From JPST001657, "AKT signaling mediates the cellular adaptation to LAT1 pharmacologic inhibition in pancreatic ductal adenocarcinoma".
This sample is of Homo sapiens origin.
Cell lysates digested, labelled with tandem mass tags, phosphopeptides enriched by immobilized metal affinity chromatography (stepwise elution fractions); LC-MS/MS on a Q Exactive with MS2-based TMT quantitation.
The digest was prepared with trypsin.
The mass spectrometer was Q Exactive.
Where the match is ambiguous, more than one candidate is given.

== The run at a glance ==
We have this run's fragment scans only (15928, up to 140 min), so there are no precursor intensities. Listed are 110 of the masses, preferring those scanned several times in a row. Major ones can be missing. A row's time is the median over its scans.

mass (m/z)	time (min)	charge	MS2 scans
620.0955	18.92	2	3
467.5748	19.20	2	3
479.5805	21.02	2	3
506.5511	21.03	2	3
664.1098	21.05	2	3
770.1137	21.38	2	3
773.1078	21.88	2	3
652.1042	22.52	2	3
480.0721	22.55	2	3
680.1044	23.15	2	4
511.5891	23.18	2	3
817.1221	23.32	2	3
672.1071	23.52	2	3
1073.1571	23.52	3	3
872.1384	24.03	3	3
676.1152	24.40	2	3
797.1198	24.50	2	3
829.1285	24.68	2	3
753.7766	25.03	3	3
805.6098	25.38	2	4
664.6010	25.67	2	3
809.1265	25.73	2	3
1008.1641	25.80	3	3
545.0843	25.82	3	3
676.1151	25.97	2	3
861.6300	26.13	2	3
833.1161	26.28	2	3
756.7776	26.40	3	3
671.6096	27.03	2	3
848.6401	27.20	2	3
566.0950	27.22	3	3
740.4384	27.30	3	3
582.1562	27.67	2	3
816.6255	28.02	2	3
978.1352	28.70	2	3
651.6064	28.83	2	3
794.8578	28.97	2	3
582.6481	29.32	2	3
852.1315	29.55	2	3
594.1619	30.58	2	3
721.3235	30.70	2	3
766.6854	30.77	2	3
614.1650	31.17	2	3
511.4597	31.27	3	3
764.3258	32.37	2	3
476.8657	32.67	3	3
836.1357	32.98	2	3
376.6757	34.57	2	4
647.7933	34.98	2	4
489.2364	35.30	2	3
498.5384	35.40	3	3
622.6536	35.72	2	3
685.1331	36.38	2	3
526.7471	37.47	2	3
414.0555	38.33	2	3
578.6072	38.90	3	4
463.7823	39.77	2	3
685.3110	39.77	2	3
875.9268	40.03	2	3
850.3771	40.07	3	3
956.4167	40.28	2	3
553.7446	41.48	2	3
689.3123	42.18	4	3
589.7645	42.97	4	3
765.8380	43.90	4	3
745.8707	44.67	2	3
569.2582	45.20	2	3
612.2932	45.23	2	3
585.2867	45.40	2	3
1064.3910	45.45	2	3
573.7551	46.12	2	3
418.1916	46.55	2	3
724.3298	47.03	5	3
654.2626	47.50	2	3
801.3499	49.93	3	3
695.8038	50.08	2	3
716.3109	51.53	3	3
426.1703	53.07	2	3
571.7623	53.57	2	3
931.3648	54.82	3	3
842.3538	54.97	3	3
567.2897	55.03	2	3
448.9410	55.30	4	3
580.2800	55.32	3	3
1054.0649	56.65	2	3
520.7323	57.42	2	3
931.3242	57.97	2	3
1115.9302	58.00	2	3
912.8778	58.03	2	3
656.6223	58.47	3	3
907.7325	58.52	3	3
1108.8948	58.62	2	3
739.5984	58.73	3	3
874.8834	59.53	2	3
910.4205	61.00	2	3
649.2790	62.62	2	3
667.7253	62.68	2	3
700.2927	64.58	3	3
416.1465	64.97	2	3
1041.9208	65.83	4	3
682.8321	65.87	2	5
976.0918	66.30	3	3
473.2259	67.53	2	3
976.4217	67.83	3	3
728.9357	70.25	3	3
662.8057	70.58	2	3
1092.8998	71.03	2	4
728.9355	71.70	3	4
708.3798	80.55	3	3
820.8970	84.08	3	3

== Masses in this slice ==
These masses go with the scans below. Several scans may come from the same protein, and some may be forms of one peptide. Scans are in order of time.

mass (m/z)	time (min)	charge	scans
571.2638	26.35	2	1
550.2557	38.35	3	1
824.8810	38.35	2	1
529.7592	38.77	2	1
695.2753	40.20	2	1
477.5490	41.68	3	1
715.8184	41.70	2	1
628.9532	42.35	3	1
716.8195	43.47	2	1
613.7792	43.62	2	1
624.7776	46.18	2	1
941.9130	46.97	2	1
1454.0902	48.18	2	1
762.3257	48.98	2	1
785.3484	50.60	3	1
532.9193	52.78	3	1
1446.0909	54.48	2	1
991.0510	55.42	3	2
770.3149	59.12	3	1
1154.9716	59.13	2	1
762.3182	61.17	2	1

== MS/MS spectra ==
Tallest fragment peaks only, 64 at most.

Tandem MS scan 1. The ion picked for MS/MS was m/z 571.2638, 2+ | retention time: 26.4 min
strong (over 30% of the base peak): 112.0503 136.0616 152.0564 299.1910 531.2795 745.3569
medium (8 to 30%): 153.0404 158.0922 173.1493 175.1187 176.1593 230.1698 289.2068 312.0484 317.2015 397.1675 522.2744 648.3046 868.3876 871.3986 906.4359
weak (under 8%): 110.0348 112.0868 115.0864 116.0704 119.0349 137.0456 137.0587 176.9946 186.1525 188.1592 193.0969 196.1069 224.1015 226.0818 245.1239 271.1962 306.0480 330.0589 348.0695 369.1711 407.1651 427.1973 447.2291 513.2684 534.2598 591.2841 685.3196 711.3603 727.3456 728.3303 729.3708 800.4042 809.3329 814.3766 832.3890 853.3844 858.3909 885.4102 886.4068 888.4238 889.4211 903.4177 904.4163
Putative peptide: (tmt)-S(ph)PGGSGGASR (confident, 99%)
Peak identities:
y1 175.1187
y5 447.2291
y6 534.2598
y7 591.2841
y8 648.3046
y9 745.3569
b1 397.1675
b7 809.3329
y1-NH3 158.0922
y2-NH3 245.1239
y9-H2O 727.3456
y9-NH3 728.3303
b7-H3PO4 711.3603
a1 369.1711
precursor-H3PO4^2 522.2744
Imm-R-NH3 112.0868
cleaved tag 230.1698

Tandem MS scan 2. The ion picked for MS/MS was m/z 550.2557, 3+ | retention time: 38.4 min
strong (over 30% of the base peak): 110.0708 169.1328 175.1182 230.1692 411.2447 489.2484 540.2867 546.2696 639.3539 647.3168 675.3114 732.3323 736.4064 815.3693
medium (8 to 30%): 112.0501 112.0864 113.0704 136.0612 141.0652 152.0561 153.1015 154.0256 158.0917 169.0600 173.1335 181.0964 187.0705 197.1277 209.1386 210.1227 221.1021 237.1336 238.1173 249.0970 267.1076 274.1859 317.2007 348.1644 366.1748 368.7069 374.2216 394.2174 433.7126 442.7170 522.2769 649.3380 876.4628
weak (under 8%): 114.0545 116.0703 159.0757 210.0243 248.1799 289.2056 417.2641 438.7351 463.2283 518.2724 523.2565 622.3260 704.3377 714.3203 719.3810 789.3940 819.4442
Putative peptide: (tmt)-SGDGEGT(ph)PVEHVR (confident, 99%)
Peak identities:
y1 175.1182
y2 274.1859
y3 411.2447
y4 540.2867
y5 639.3539
y6 736.4064
y6^2 368.7069
b1 317.2007
b2 374.2216
b3 489.2484
b4 546.2696
b5 675.3114
b6 732.3323
y1-NH3 158.0917
y3-NH3 394.2174
y4-H2O 522.2769
y4-NH3 523.2565
y5-NH3 622.3260
y6-NH3 719.3810
y7-H3PO4 819.4442
y8-H3PO4 876.4628
y8-H3PO4^2 438.7351
b6-H2O 714.3203
b7-H3PO4 815.3693
a1 289.2056
a4 518.2724
a5 647.3168
a6 704.3377
int GE-CO 159.0757
int GE-H2O 169.0600
int PV-CO 169.1328
int GE 187.0705
int PV 197.1277
int HV-CO 209.1386
int HV 237.1336
int EH-H2O 249.0970
int EH 267.1076
int VEH-H2O 348.1644
int VEH 366.1748
int PVEH 463.2283
Imm-H 110.0708
Imm-R-NH3 112.0864
cleaved tag 230.1692

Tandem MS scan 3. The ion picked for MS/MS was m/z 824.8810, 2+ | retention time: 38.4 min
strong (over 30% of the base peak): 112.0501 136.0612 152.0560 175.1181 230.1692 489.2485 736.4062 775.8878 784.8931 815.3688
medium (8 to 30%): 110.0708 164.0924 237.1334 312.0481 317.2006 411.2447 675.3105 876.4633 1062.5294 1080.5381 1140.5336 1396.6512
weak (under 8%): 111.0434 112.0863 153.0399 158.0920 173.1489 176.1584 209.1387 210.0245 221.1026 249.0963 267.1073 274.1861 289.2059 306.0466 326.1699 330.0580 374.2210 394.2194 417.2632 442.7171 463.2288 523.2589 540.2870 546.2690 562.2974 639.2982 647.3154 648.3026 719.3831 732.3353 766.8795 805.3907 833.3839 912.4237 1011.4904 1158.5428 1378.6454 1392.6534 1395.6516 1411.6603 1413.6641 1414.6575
The same neutral mass as scan 2, at another charge and at about the same time. Recurring here: scan 2's b4, b5, b6, y1, y2, y3, y4 and y6.
Putative peptide: (tmt)-SGDGEGT(ph)PVEHVR (confident, 99%)
Peak identities:
y1 175.1181
y2 274.1861
y3 411.2447
y4 540.2870
y6 736.4062
b1 317.2006
b2 374.2210
b3 489.2485
b4 546.2690
b5 675.3105
b6 732.3353
y1-NH3 158.0920
y3-NH3 394.2194
y4-NH3 523.2589
y6-NH3 719.3831
y8-H3PO4 876.4633
y10-H3PO4 1062.5294
b7-H3PO4 815.3688
b8-H3PO4 912.4237
b9-H3PO4 1011.4904
b10-H3PO4 1140.5336
b11-H3PO4^2 639.2982
a1 289.2059
a5 647.3154
precursor-H3PO4^2 775.8878
int HV-CO 209.1387
int HV 237.1334
int EH-H2O 249.0963
int EH 267.1073
int PVE 326.1699
int PVEH 463.2288
int PVEHV 562.2974
Imm-H 110.0708
Imm-R-NH3 112.0863
cleaved tag 230.1692

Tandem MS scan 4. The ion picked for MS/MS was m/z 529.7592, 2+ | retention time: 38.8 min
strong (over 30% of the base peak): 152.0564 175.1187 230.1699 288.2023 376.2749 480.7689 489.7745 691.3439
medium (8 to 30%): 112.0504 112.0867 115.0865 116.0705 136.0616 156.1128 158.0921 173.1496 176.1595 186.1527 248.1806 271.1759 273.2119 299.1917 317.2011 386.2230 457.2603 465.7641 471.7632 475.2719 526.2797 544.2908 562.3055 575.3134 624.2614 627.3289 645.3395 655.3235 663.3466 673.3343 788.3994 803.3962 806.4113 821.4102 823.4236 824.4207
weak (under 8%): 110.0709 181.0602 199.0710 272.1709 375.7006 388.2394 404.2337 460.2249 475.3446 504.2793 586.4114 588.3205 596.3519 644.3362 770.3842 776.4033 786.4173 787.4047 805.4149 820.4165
Putative peptide: (tmt)-SS(ph)ASELR (fairly confident, 90%); alternatively (tmt)-SSAS(ph)ELR (doubtful, 5%)
Peak identities, assuming the first:
y1 175.1187
y2 288.2023
y4 504.2793
y5 575.3134
b1 317.2011
y1-NH3 158.0921
y2-NH3 271.1759
y6-H3PO4 644.3362
b2-H3PO4 386.2230
b3-H3PO4 457.2603
b4-H3PO4 544.2908
b4-H2O 624.2614
b5-H3PO4 673.3343
b6-H3PO4 786.4173
precursor-H3PO4^2 480.7689
Imm-R-NH3 112.0867
cleaved tag 230.1699

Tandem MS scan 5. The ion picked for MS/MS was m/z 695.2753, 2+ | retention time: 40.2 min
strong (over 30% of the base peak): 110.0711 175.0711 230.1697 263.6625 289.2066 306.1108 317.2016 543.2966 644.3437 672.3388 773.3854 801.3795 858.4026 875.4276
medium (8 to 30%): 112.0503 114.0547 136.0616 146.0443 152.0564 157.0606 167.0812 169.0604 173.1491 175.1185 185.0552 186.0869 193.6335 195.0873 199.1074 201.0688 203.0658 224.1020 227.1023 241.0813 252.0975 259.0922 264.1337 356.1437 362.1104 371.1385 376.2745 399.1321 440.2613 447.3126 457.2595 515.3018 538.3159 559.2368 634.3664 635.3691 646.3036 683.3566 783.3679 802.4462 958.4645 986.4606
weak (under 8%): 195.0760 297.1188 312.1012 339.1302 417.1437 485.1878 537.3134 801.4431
Putative peptide: (tmt)-SPEEEGQMS(ph)S (leaning, 75%); alternatively (tmt)-SPEEEGQMSS(ph) (doubtful, 20%)
Peak identities, assuming the first:
b1 317.2016
b3 543.2966
b4 672.3388
b5 801.3795
b6 858.4026
b7 986.4606
y2-H3PO4 175.0711
y3-H3PO4 306.1108
b5-H2O 783.3679
a1 289.2066
a3 515.3018
a4 644.3437
a5 773.3854
a7 958.4645
int PEE 356.1437
int PEEE 485.1878
cleaved tag 230.1697

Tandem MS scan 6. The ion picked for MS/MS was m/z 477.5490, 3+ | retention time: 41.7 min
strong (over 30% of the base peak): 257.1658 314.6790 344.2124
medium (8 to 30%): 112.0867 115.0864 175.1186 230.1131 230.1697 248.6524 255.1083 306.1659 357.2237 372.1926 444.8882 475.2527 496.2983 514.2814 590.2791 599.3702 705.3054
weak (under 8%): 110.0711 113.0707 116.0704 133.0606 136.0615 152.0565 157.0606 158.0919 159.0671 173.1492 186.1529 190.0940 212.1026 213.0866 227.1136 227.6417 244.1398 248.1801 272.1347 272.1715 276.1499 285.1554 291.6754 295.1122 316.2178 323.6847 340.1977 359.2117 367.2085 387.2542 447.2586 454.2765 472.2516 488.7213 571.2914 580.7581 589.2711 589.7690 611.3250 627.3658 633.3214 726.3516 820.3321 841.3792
Putative peptide: (tmt)-NMDDDRLS(ph)R (confident, 99%)
Peak identities:
y1 175.1186
b1 344.2124
b2 475.2527
b3 590.2791
b4 705.3054
b5 820.3321
b6^2 488.7213
y1-NH3 158.0919
y2-H3PO4 244.1398
y3-H3PO4 357.2237
y4-H3PO4^2 257.1658
y5-H3PO4^2 314.6790
y6-H3PO4^2 372.1926
a1 316.2178
a2 447.2586
precursor-H3PO4^3 444.8882
int DR 272.1347
Imm-R-NH3 112.0867
cleaved tag 230.1697

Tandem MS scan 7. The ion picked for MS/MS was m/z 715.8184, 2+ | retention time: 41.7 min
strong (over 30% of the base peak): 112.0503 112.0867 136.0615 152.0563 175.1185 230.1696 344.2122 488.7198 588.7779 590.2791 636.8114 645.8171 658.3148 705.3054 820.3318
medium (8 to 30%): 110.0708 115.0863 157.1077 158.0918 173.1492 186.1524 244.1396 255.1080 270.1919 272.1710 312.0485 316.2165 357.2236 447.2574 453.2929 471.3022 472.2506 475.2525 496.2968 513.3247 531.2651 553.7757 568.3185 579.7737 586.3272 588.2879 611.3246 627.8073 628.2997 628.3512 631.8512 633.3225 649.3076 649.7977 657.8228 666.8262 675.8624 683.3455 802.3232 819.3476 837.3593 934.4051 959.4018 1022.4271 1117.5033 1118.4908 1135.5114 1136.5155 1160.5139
The same neutral mass as scan 6, in a different charge state and at about the same time. Recurring here: scan 6's b1, b2, b3, b4, b5, b6^2 and y1.
Putative peptide: (tmt)-NMDDDRLS(ph)R (confident, 99%)
Peak identities:
y1 175.1185
b1 344.2122
b2 475.2525
b3 590.2791
b4 705.3054
b5 820.3318
b6^2 488.7198
y1-H2O 157.1077
y1-NH3 158.0918
y2-H3PO4 244.1396
y3-H3PO4 357.2236
y4-H3PO4 513.3247
y5-H3PO4 628.3512
b5-H2O 802.3232
b6-NH3 959.4018
b8-H3PO4^2 579.7737
a1 316.2165
a2 447.2574
precursor-H3PO4^2 666.8262
Imm-R-NH3 112.0867
cleaved tag 230.1696

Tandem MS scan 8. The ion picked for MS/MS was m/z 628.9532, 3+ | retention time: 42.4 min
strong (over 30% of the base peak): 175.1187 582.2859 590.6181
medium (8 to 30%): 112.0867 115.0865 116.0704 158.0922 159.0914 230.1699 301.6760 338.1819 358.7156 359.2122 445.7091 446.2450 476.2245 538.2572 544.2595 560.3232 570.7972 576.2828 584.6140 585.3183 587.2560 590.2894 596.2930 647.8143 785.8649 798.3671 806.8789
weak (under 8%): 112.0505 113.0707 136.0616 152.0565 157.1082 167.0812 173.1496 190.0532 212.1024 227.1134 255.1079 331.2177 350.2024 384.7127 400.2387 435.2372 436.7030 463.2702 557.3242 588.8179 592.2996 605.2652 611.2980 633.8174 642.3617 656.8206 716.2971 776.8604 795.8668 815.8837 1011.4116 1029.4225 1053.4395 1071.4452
Putative peptide: (tmt)-ESRPS(ph)EEREWDR (confident, 99%)
Peak identities:
y1 175.1187
y3 476.2245
y4 605.2652
y6^2 445.7091
b1 359.2122
b2 446.2450
b3^2 301.6760
b4^2 350.2024
y1-H2O 157.1082
y1-NH3 158.0922
y4-H2O 587.2560
y6-H2O^2 436.7030
b3-NH3 585.3183
b5-H3PO4^2 384.7127
b11-H3PO4^2 806.8789
a1 331.2177
precursor-H3PO4^3 596.2930
Imm-R-NH3 112.0867
Imm-W 159.0914
cleaved tag 230.1699

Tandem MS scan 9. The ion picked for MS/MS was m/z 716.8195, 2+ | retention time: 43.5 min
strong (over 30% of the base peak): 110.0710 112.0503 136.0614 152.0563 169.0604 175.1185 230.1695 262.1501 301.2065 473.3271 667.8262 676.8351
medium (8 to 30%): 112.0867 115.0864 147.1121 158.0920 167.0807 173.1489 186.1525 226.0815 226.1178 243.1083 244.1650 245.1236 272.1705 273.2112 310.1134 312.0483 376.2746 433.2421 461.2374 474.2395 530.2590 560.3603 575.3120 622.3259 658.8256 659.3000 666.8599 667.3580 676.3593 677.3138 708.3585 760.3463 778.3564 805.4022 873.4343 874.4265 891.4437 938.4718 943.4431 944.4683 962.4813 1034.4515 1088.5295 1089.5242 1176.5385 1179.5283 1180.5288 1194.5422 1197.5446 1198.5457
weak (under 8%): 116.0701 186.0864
Putative peptide: (tmt)-AC(cam)S(ph)ETLAESR (confident, 98%)
Peak identities:
y1 175.1185
y2 262.1501
y5 575.3120
y6 676.3593
y7 805.4022
b1 301.2065
b2 461.2374
y1-NH3 158.0920
y2-NH3 245.1236
y8-H3PO4 874.4265
y9-H3PO4 1034.4515
b3-H3PO4 530.2590
b4-H3PO4 659.3000
b5-H3PO4 760.3463
b6-H3PO4 873.4343
b7-H3PO4 944.4683
a1 273.2112
a2 433.2421
precursor-H3PO4^2 667.8262
Imm-R-NH3 112.0867
cleaved tag 230.1695

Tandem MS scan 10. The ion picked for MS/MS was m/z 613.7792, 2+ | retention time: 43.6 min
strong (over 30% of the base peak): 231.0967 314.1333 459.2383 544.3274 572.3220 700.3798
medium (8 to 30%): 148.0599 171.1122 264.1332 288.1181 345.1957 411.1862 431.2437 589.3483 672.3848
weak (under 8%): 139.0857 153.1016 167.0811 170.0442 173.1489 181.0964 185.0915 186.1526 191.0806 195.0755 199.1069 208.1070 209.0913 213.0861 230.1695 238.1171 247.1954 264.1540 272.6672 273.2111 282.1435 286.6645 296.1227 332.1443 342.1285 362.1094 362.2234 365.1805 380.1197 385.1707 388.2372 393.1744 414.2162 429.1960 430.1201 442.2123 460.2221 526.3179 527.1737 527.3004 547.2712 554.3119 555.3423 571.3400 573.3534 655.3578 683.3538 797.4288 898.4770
Putative peptide: (tmt)-DNIQPTT(ph)E (confident, 98%)
Peak identities:
y1 148.0599
y3 430.1201
y4 527.1737
b1 345.1957
b2 459.2383
b3 572.3220
b4 700.3798
b5 797.4288
b6 898.4770
y2-H3PO4 231.0967
y3-H3PO4 332.1443
y4-H3PO4 429.1960
b2-NH3 442.2123
b3-H2O 554.3119
b4-NH3 683.3538
a2 431.2437
a3 544.3274
a4 672.3848
int PT-CO 171.1122
int PT-H2O 181.0964
int PT 199.1069
int PTT(ph)-H2O 362.1094
int PTT(ph) 380.1197
cleaved tag 230.1695

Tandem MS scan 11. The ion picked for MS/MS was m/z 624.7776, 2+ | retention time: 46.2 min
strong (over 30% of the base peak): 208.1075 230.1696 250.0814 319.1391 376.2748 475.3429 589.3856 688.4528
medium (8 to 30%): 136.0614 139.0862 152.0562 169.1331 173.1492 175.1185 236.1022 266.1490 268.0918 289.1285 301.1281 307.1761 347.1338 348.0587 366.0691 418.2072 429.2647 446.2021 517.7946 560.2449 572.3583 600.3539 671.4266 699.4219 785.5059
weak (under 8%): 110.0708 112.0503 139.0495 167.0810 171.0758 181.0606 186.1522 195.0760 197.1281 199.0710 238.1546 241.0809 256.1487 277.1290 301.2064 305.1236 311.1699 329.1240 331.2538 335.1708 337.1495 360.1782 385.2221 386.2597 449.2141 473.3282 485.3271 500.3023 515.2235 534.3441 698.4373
Putative peptide: (ac)-SS(ph)S(ph)PVNVK(tmt) (tentative, 55%); alternatively (ac)-S(ph)SS(ph)PVNVK(tmt) (tentative, 40%)
Peak identities, assuming the first:
y1 376.2748
y2 475.3429
y3 589.3856
y4 688.4528
y5 785.5059
y3-NH3 572.3583
y4-NH3 671.4266
b2-H3PO4 199.0710
b3-H3PO4 366.0691
int PVN 311.1699
cleaved tag 230.1696

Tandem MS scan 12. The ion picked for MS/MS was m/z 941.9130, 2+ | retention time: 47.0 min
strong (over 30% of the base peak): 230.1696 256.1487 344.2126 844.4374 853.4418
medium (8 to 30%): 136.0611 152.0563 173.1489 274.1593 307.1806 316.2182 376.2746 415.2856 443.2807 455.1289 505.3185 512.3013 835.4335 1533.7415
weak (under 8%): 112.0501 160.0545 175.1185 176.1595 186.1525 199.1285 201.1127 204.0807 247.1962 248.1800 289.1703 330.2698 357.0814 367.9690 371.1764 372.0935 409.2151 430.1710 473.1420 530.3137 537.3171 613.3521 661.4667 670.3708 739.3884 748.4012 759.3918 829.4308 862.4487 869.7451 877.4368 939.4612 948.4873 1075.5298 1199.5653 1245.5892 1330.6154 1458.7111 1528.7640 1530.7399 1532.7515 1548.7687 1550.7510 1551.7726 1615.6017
Putative peptide: (tmt)-NVST(ph)GS(ph)AENEEK(tmt) (leaning, 70%); alternatively (tmt)-NVS(ph)TGS(ph)AENEEK(tmt) (doubtful, 25%)
Peak identities, assuming the first:
y1 376.2746
y2 505.3185
y4 748.4012
y5 877.4368
y6 948.4873
b1 344.2126
b2 443.2807
b3 530.3137
b3-H2O 512.3013
b4-H3PO4 613.3521
b5-H3PO4 670.3708
a1 316.2182
a2 415.2856
cleaved tag 230.1696

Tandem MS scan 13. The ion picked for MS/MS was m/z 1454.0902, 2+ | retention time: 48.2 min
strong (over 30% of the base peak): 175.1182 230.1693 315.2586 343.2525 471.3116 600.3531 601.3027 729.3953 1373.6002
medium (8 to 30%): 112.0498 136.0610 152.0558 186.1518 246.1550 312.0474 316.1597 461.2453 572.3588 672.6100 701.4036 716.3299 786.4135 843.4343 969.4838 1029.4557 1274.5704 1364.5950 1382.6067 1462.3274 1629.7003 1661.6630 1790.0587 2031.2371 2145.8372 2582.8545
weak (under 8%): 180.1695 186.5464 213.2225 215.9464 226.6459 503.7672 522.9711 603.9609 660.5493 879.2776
Putative peptide: (tmt)-LQEEGGGS(ph)DEEETGSPSEDGM(ox)QSAR (tentative, 50%); alternatively (tmt)-LQEEGGGSDEEETGS(ph)PSEDGM(ox)QSAR (doubtful, 15%); alternatively (tmt)-LQEEGGGSDEEETGSPS(ph)EDGM(ox)QSAR (doubtful, 10%); alternatively (tmt)-LQEEGGGSDEEET(ph)GSPSEDGM(ox)QSAR (doubtful, 10%)
Peak identities, assuming the first:
y1 175.1182
y2 246.1550
y4 461.2453
b1 343.2525
b2 471.3116
b3 600.3531
b4 729.3953
b5 786.4135
b6 843.4343
y3-NH3 316.1597
y6-CH4SO 601.3027
y7-CH4SO 716.3299
y10-CH4SO 1029.4557
b8-H3PO4 969.4838
b14-H3PO4 1629.7003
a1 315.2586
a3 572.3588
a4 701.4036
cleaved tag 230.1693

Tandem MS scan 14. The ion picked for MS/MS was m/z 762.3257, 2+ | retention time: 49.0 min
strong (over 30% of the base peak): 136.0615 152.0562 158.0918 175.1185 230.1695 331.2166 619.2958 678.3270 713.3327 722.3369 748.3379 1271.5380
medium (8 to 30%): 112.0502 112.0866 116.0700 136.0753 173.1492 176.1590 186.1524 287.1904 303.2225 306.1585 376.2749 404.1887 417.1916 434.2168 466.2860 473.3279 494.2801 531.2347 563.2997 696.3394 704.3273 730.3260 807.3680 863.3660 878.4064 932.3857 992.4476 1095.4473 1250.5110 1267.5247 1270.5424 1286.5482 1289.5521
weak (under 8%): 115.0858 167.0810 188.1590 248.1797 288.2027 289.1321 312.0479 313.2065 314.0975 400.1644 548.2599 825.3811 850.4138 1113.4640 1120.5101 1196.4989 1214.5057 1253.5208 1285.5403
Putative peptide: (tmt)-TYS(ph)DEANQMR (confident, 99%)
Peak identities:
y1 175.1185
y2 306.1585
y3 434.2168
y4 548.2599
y5 619.2958
y6 748.3379
y7 863.3660
b1 331.2166
b2 494.2801
y1-NH3 158.0918
y2-NH3 289.1321
y3-NH3 417.1916
y4-NH3 531.2347
y6-H2O 730.3260
y8-H3PO4 932.3857
y9-H3PO4 1095.4473
b3-H3PO4 563.2997
b4-H3PO4 678.3270
b5-H3PO4 807.3680
b6-H3PO4 878.4064
b7-H3PO4 992.4476
b8-H3PO4 1120.5101
a1 303.2225
a2 466.2860
precursor-H3PO4^2 713.3327
Imm-R-NH3 112.0866
Imm-Y 136.0753
cleaved tag 230.1695

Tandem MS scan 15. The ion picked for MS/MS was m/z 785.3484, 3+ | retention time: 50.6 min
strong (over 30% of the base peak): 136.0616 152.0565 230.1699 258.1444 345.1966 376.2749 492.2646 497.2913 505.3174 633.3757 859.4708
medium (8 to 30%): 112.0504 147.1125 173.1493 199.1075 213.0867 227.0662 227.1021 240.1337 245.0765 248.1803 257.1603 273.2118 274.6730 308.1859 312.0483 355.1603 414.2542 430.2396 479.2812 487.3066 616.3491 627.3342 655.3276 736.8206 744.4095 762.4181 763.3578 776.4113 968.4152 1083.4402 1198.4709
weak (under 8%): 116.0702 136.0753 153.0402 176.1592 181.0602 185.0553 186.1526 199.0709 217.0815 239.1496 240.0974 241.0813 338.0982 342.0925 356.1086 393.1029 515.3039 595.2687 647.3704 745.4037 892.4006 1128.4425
Putative peptide: (tmt)-PST(ph)PAEEDEDDPEQEK(tmt) (fairly confident, 95%)
Peak identities:
y1 376.2749
y2 505.3174
y3 633.3757
y4 762.4181
y5 859.4708
y5^2 430.2396
b2 414.2542
b3 595.2687
b5 763.3578
b6 892.4006
y2-H2O 487.3066
y3-NH3 616.3491
y3-H2O^2 308.1859
y4-H2O 744.4095
b3-H3PO4 497.2913
int PEQ 355.1603
cleaved tag 230.1699

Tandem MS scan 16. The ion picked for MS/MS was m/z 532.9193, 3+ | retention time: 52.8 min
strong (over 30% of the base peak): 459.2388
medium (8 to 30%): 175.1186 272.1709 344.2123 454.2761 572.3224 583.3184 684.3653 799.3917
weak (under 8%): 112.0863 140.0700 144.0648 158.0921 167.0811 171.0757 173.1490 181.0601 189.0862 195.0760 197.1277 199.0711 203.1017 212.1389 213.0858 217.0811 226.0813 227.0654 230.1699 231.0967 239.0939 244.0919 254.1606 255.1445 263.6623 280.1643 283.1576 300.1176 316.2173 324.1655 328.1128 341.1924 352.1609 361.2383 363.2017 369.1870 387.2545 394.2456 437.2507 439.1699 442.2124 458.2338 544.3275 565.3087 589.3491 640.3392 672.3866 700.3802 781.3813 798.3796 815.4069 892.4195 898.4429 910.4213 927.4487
Putative peptide: (tmt)-NDLQDTEIS(ph)PR (confident, 99%)
Peak identities:
y1 175.1186
y2 272.1709
y3 439.1699
b1 344.2123
b2 459.2388
b3 572.3224
b4 700.3802
b5 815.4069
y1-NH3 158.0921
y2-H2O 254.1606
y2-NH3 255.1445
y3-H3PO4 341.1924
y4-H3PO4 454.2761
y5-H3PO4 583.3184
y6-H3PO4 684.3653
y7-H3PO4 799.3917
y8-H3PO4 927.4487
b2-NH3 442.2124
b5-NH3 798.3796
b6-H2O 898.4429
a1 316.2173
a3 544.3275
a4 672.3866
int DT-CO 189.0862
int DT-H2O 199.0711
int TE-CO 203.1017
int TE-H2O 213.0858
int DT 217.0811
int TE 231.0967
int QD 244.0919
Imm-R-NH3 112.0863
cleaved tag 230.1699

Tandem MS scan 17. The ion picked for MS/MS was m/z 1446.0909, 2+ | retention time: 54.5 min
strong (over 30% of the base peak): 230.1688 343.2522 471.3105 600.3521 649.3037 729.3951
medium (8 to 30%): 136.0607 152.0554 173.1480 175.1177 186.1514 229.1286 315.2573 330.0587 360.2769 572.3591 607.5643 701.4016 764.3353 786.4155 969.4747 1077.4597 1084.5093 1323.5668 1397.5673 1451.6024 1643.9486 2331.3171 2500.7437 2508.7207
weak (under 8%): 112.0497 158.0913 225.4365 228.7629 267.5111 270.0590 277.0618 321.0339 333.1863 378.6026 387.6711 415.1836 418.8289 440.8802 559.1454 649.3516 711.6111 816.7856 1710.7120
Putative peptide: (tmt)-LQEEGGGS(ph)DEEETGSPSEDGMQSAR (fairly confident, 95%)
Peak identities:
y1 175.1177
y3 333.1863
y6 649.3037
y7 764.3353
y10 1077.4597
y14 1451.6024
b1 343.2522
b2 471.3105
b3 600.3521
b4 729.3951
b5 786.4155
y1-NH3 158.0913
y2-NH3 229.1286
b8-H3PO4 969.4747
b9-H3PO4 1084.5093
a1 315.2573
a3 572.3591
a4 701.4016
cleaved tag 230.1688

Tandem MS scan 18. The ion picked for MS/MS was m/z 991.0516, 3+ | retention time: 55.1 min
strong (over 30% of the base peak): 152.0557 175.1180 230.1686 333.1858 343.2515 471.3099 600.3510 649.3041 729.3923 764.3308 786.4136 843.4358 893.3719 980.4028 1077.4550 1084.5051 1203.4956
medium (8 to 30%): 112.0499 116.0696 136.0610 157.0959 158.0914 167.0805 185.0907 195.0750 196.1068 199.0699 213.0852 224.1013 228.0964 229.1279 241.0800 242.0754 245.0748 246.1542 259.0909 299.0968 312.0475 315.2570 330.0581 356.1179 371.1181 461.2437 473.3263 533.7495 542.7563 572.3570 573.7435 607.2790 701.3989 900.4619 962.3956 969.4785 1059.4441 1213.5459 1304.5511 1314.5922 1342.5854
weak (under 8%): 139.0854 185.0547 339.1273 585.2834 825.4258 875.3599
Against scan 17, this peptide measures about 79.97 Da heavier. The peaks in common include that scan's b3, b4, b5, y1, y3, y6, y7 and y10.
Putative peptide: (tmt)-LQEEGGGS(ph)DEEETGS(ph)PSEDGMQSAR (confident, 98%)
Peak identities:
y1 175.1180
y2 246.1542
y3 333.1858
y4 461.2437
y6 649.3041
y7 764.3308
y8 893.3719
y9 980.4028
y10 1077.4550
b1 343.2515
b2 471.3099
b3 600.3510
b4 729.3923
b5 786.4136
b6 843.4358
b7 900.4619
y1-NH3 158.0914
y2-NH3 229.1279
y8-H2O 875.3599
y9-H2O 962.3956
y10-H2O 1059.4441
y11-H3PO4^2 573.7435
y12-H3PO4 1203.4956
y13-H3PO4 1304.5511
b6-H2O 825.4258
b8-H3PO4 969.4785
b9-H3PO4 1084.5051
b10-H3PO4 1213.5459
b11-H3PO4 1342.5854
a1 315.2570
a3 572.3570
a4 701.3989
int PS-CO 157.0959
int PS-H2O 167.0805
int PS 185.0907
int EE-H2O 241.0800
int DE 245.0748
int EE 259.0909
cleaved tag 230.1686

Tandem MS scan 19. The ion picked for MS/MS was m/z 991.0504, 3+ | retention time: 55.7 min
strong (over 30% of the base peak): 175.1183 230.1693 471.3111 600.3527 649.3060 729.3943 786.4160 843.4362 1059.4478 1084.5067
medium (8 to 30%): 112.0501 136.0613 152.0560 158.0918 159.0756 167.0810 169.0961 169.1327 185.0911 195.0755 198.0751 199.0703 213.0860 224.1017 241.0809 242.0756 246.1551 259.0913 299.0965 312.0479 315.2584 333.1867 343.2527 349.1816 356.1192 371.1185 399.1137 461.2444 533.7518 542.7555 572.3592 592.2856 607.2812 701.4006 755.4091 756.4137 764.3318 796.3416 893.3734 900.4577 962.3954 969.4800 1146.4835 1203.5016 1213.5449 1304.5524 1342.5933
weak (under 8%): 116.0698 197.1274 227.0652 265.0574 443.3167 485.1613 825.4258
The same precursor as scan 18. A modification may sit on another residue here, which would move the fragments between the two sites. Shared peaks include scan 18's b7, y1, y2, y3, y4, y6, y7 and y8.
Putative peptide: (tmt)-LQEEGGGS(ph)DEEETGSPS(ph)EDGMQSAR (confident, 98%)
Peak identities:
y1 175.1183
y2 246.1551
y3 333.1867
y4 461.2444
y5 592.2856
y6 649.3060
y7 764.3318
y8 893.3734
b1 343.2527
b2 471.3111
b3 600.3527
b4 729.3943
b5 786.4160
b6 843.4362
b7 900.4577
y1-NH3 158.0918
y9-H3PO4 962.3954
y10-H3PO4 1059.4478
y11-H3PO4 1146.4835
y12-H3PO4 1203.5016
y13-H3PO4 1304.5524
b6-H2O 825.4258
b8-H3PO4 969.4800
b9-H3PO4 1084.5067
b10-H3PO4 1213.5449
b11-H3PO4 1342.5933
a1 315.2584
a2 443.3167
a3 572.3592
a4 701.4006
int TG 159.0756
int SP-H2O 167.0810
int SP 185.0911
int EE-H2O 241.0809
int EE 259.0913
int PS(ph) 265.0574
cleaved tag 230.1693

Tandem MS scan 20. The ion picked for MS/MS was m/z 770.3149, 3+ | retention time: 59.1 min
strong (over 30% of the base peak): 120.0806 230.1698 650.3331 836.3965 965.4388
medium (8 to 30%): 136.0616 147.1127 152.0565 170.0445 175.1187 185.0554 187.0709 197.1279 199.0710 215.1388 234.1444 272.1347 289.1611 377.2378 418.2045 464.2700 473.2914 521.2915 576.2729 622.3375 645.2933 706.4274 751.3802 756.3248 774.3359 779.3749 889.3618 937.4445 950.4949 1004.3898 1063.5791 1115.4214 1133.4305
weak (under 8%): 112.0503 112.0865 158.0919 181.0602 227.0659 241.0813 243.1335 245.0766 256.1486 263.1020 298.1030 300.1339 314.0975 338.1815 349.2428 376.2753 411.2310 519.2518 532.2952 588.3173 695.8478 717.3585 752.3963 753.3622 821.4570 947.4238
Putative peptide: (tmt)-FSGEEGEIEDDES(ph)GTENR (confident, 99%)
Peak identities:
y1 175.1187
y2 289.1611
y3 418.2045
y4 519.2518
y5 576.2729
b1 377.2378
b2 464.2700
b3 521.2915
b4 650.3331
b5 779.3749
b6 836.3965
b7 965.4388
y1-NH3 158.0919
y2-NH3 272.1347
y6-H3PO4 645.2933
y7-H3PO4 774.3359
y8-H3PO4 889.3618
y9-H3PO4 1004.3898
y10-H3PO4 1133.4305
b7-H2O 947.4238
a1 349.2428
a4 622.3375
a5 751.3802
a7 937.4445
int GE 187.0709
int EI-CO 215.1388
int ED-H2O 227.0659
int EI 243.1335
int ED 245.0766
Imm-R-NH3 112.0865
Imm-F 120.0806
cleaved tag 230.1698

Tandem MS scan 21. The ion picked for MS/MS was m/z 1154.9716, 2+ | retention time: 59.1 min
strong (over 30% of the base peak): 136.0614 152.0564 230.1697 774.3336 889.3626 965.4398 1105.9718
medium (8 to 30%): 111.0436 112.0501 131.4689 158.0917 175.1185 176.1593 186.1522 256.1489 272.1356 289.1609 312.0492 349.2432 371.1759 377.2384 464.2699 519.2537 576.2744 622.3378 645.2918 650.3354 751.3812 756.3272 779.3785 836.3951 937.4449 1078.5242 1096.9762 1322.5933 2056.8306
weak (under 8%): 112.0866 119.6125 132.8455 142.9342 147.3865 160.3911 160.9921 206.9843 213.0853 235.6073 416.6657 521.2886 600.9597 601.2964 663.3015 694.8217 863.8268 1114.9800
The same neutral mass as scan 20, in a different charge state and at about the same time. Shared peaks include scan 20's b4, b5, b6, b7, y1, y2, y4 and y5.
Putative peptide: (tmt)-FSGEEGEIEDDES(ph)GTENR (confident, 99%)
Peak identities:
y1 175.1185
y2 289.1609
y4 519.2537
y5 576.2744
b1 377.2384
b2 464.2699
b3 521.2886
b4 650.3354
b5 779.3785
b6 836.3951
b7 965.4398
b8 1078.5242
b10 1322.5933
y1-NH3 158.0917
y2-NH3 272.1356
y6-H3PO4 645.2918
y7-H3PO4 774.3336
y8-H3PO4 889.3626
a1 349.2432
a4 622.3378
a5 751.3812
a7 937.4449
precursor-H3PO4^2 1105.9718
Imm-R-NH3 112.0866
cleaved tag 230.1697

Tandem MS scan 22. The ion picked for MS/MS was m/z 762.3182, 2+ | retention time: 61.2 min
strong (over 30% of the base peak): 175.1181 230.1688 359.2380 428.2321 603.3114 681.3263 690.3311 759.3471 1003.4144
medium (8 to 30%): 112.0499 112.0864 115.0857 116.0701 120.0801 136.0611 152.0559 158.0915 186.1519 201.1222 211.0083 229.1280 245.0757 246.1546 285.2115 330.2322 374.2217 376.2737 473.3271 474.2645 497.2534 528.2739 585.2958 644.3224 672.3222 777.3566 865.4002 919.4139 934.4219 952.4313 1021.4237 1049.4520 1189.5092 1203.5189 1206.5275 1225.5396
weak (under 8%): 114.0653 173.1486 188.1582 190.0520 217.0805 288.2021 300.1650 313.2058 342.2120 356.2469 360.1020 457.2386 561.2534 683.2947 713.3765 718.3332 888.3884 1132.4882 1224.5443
Putative peptide: (tmt)-M(ox)DS(ph)FDEDLAR (confident, 99%)
Peak identities:
y1 175.1181
y2 246.1546
y3 359.2380
y4 474.2645
y5 603.3114
y6 718.3332
y7 865.4002
y1-NH3 158.0915
y2-NH3 229.1280
y3-NH3 342.2120
y4-NH3 457.2386
y5-H2O 585.2958
y8-H3PO4 934.4219
y9-H3PO4 1049.4520
b2-CH4SO 428.2321
b3-H3PO4 561.2534
int DED 360.1020
Imm-R-NH3 112.0864
Imm-F 120.0801
cleaved tag 230.1688

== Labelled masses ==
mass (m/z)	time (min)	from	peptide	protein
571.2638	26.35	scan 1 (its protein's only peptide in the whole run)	(tmt)-S(ph)PGGSGGASR	ERMP1 (rests on one peptide)
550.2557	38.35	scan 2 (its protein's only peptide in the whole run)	(tmt)-SGDGEGT(ph)PVEHVR	CYFIP1 (rests on one peptide)
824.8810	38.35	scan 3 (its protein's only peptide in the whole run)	(tmt)-SGDGEGT(ph)PVEHVR	CYFIP1 (rests on one peptide)
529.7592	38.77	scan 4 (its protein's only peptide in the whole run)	(tmt)-SS(ph)ASELR (site uncertain)	FAM171A2 (rests on one peptide)
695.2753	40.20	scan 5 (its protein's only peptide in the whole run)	(tmt)-SPEEEGQMS(ph)S (site uncertain)	SRSF8 (rests on one peptide)
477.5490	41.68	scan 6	(tmt)-NMDDDRLS(ph)R	EIF3A
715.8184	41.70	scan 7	(tmt)-NMDDDRLS(ph)R	EIF3A
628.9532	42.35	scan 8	(tmt)-ESRPS(ph)EEREWDR	EIF3A
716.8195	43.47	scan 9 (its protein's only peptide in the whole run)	(tmt)-AC(cam)S(ph)ETLAESR	ZNF839 (rests on one peptide)
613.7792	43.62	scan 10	(tmt)-DNIQPTT(ph)E	THRAP3
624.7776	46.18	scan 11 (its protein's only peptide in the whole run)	(ac)-SS(ph)S(ph)PVNVK(tmt) (site uncertain)	HNRNPU (rests on one peptide)
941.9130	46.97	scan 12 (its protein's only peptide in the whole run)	(tmt)-NVST(ph)GS(ph)AENEEK(tmt) (site uncertain)	SPAG9 (rests on one peptide)
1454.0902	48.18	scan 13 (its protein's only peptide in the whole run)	(tmt)-LQEEGGGS(ph)DEEETGSPSEDGM(ox)QSAR (site uncertain)	PWP1 (rests on one peptide)
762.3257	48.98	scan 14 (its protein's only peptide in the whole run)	(tmt)-TYS(ph)DEANQMR	RAB11FIP5 (rests on one peptide)
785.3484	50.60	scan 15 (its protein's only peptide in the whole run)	(tmt)-PST(ph)PAEEDEDDPEQEK(tmt)	SETD1A (rests on one peptide)
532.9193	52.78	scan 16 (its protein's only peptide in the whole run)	(tmt)-NDLQDTEIS(ph)PR	RAD18 (rests on one peptide)
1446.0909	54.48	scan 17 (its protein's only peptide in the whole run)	(tmt)-LQEEGGGS(ph)DEEETGSPSEDGMQSAR	PWP1 (rests on one peptide)
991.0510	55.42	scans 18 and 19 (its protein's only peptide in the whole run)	(tmt)-LQEEGGGS(ph)DEEETGSPS(ph)EDGMQSAR	PWP1 (rests on one peptide)
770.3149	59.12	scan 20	(tmt)-FSGEEGEIEDDES(ph)GTENR	THRAP3
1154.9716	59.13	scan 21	(tmt)-FSGEEGEIEDDES(ph)GTENR	THRAP3
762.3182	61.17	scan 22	(tmt)-M(ox)DS(ph)FDEDLAR	THRAP3

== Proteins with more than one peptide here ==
- Scans 6, 7 and 8: 2 peptides of Eukaryotic translation initiation factor 3 subunit A (EIF3A, Q14152). These scans cover residues 1142-1150 and 1194-1205 of its 1382 residues.
- Scans 10, 20, 21 and 22: 3 peptides of Thyroid hormone receptor-associated protein 3 (THRAP3, Q9Y2W1). These scans cover residues 573-582, 927-944 and 948-955 of its 955 residues.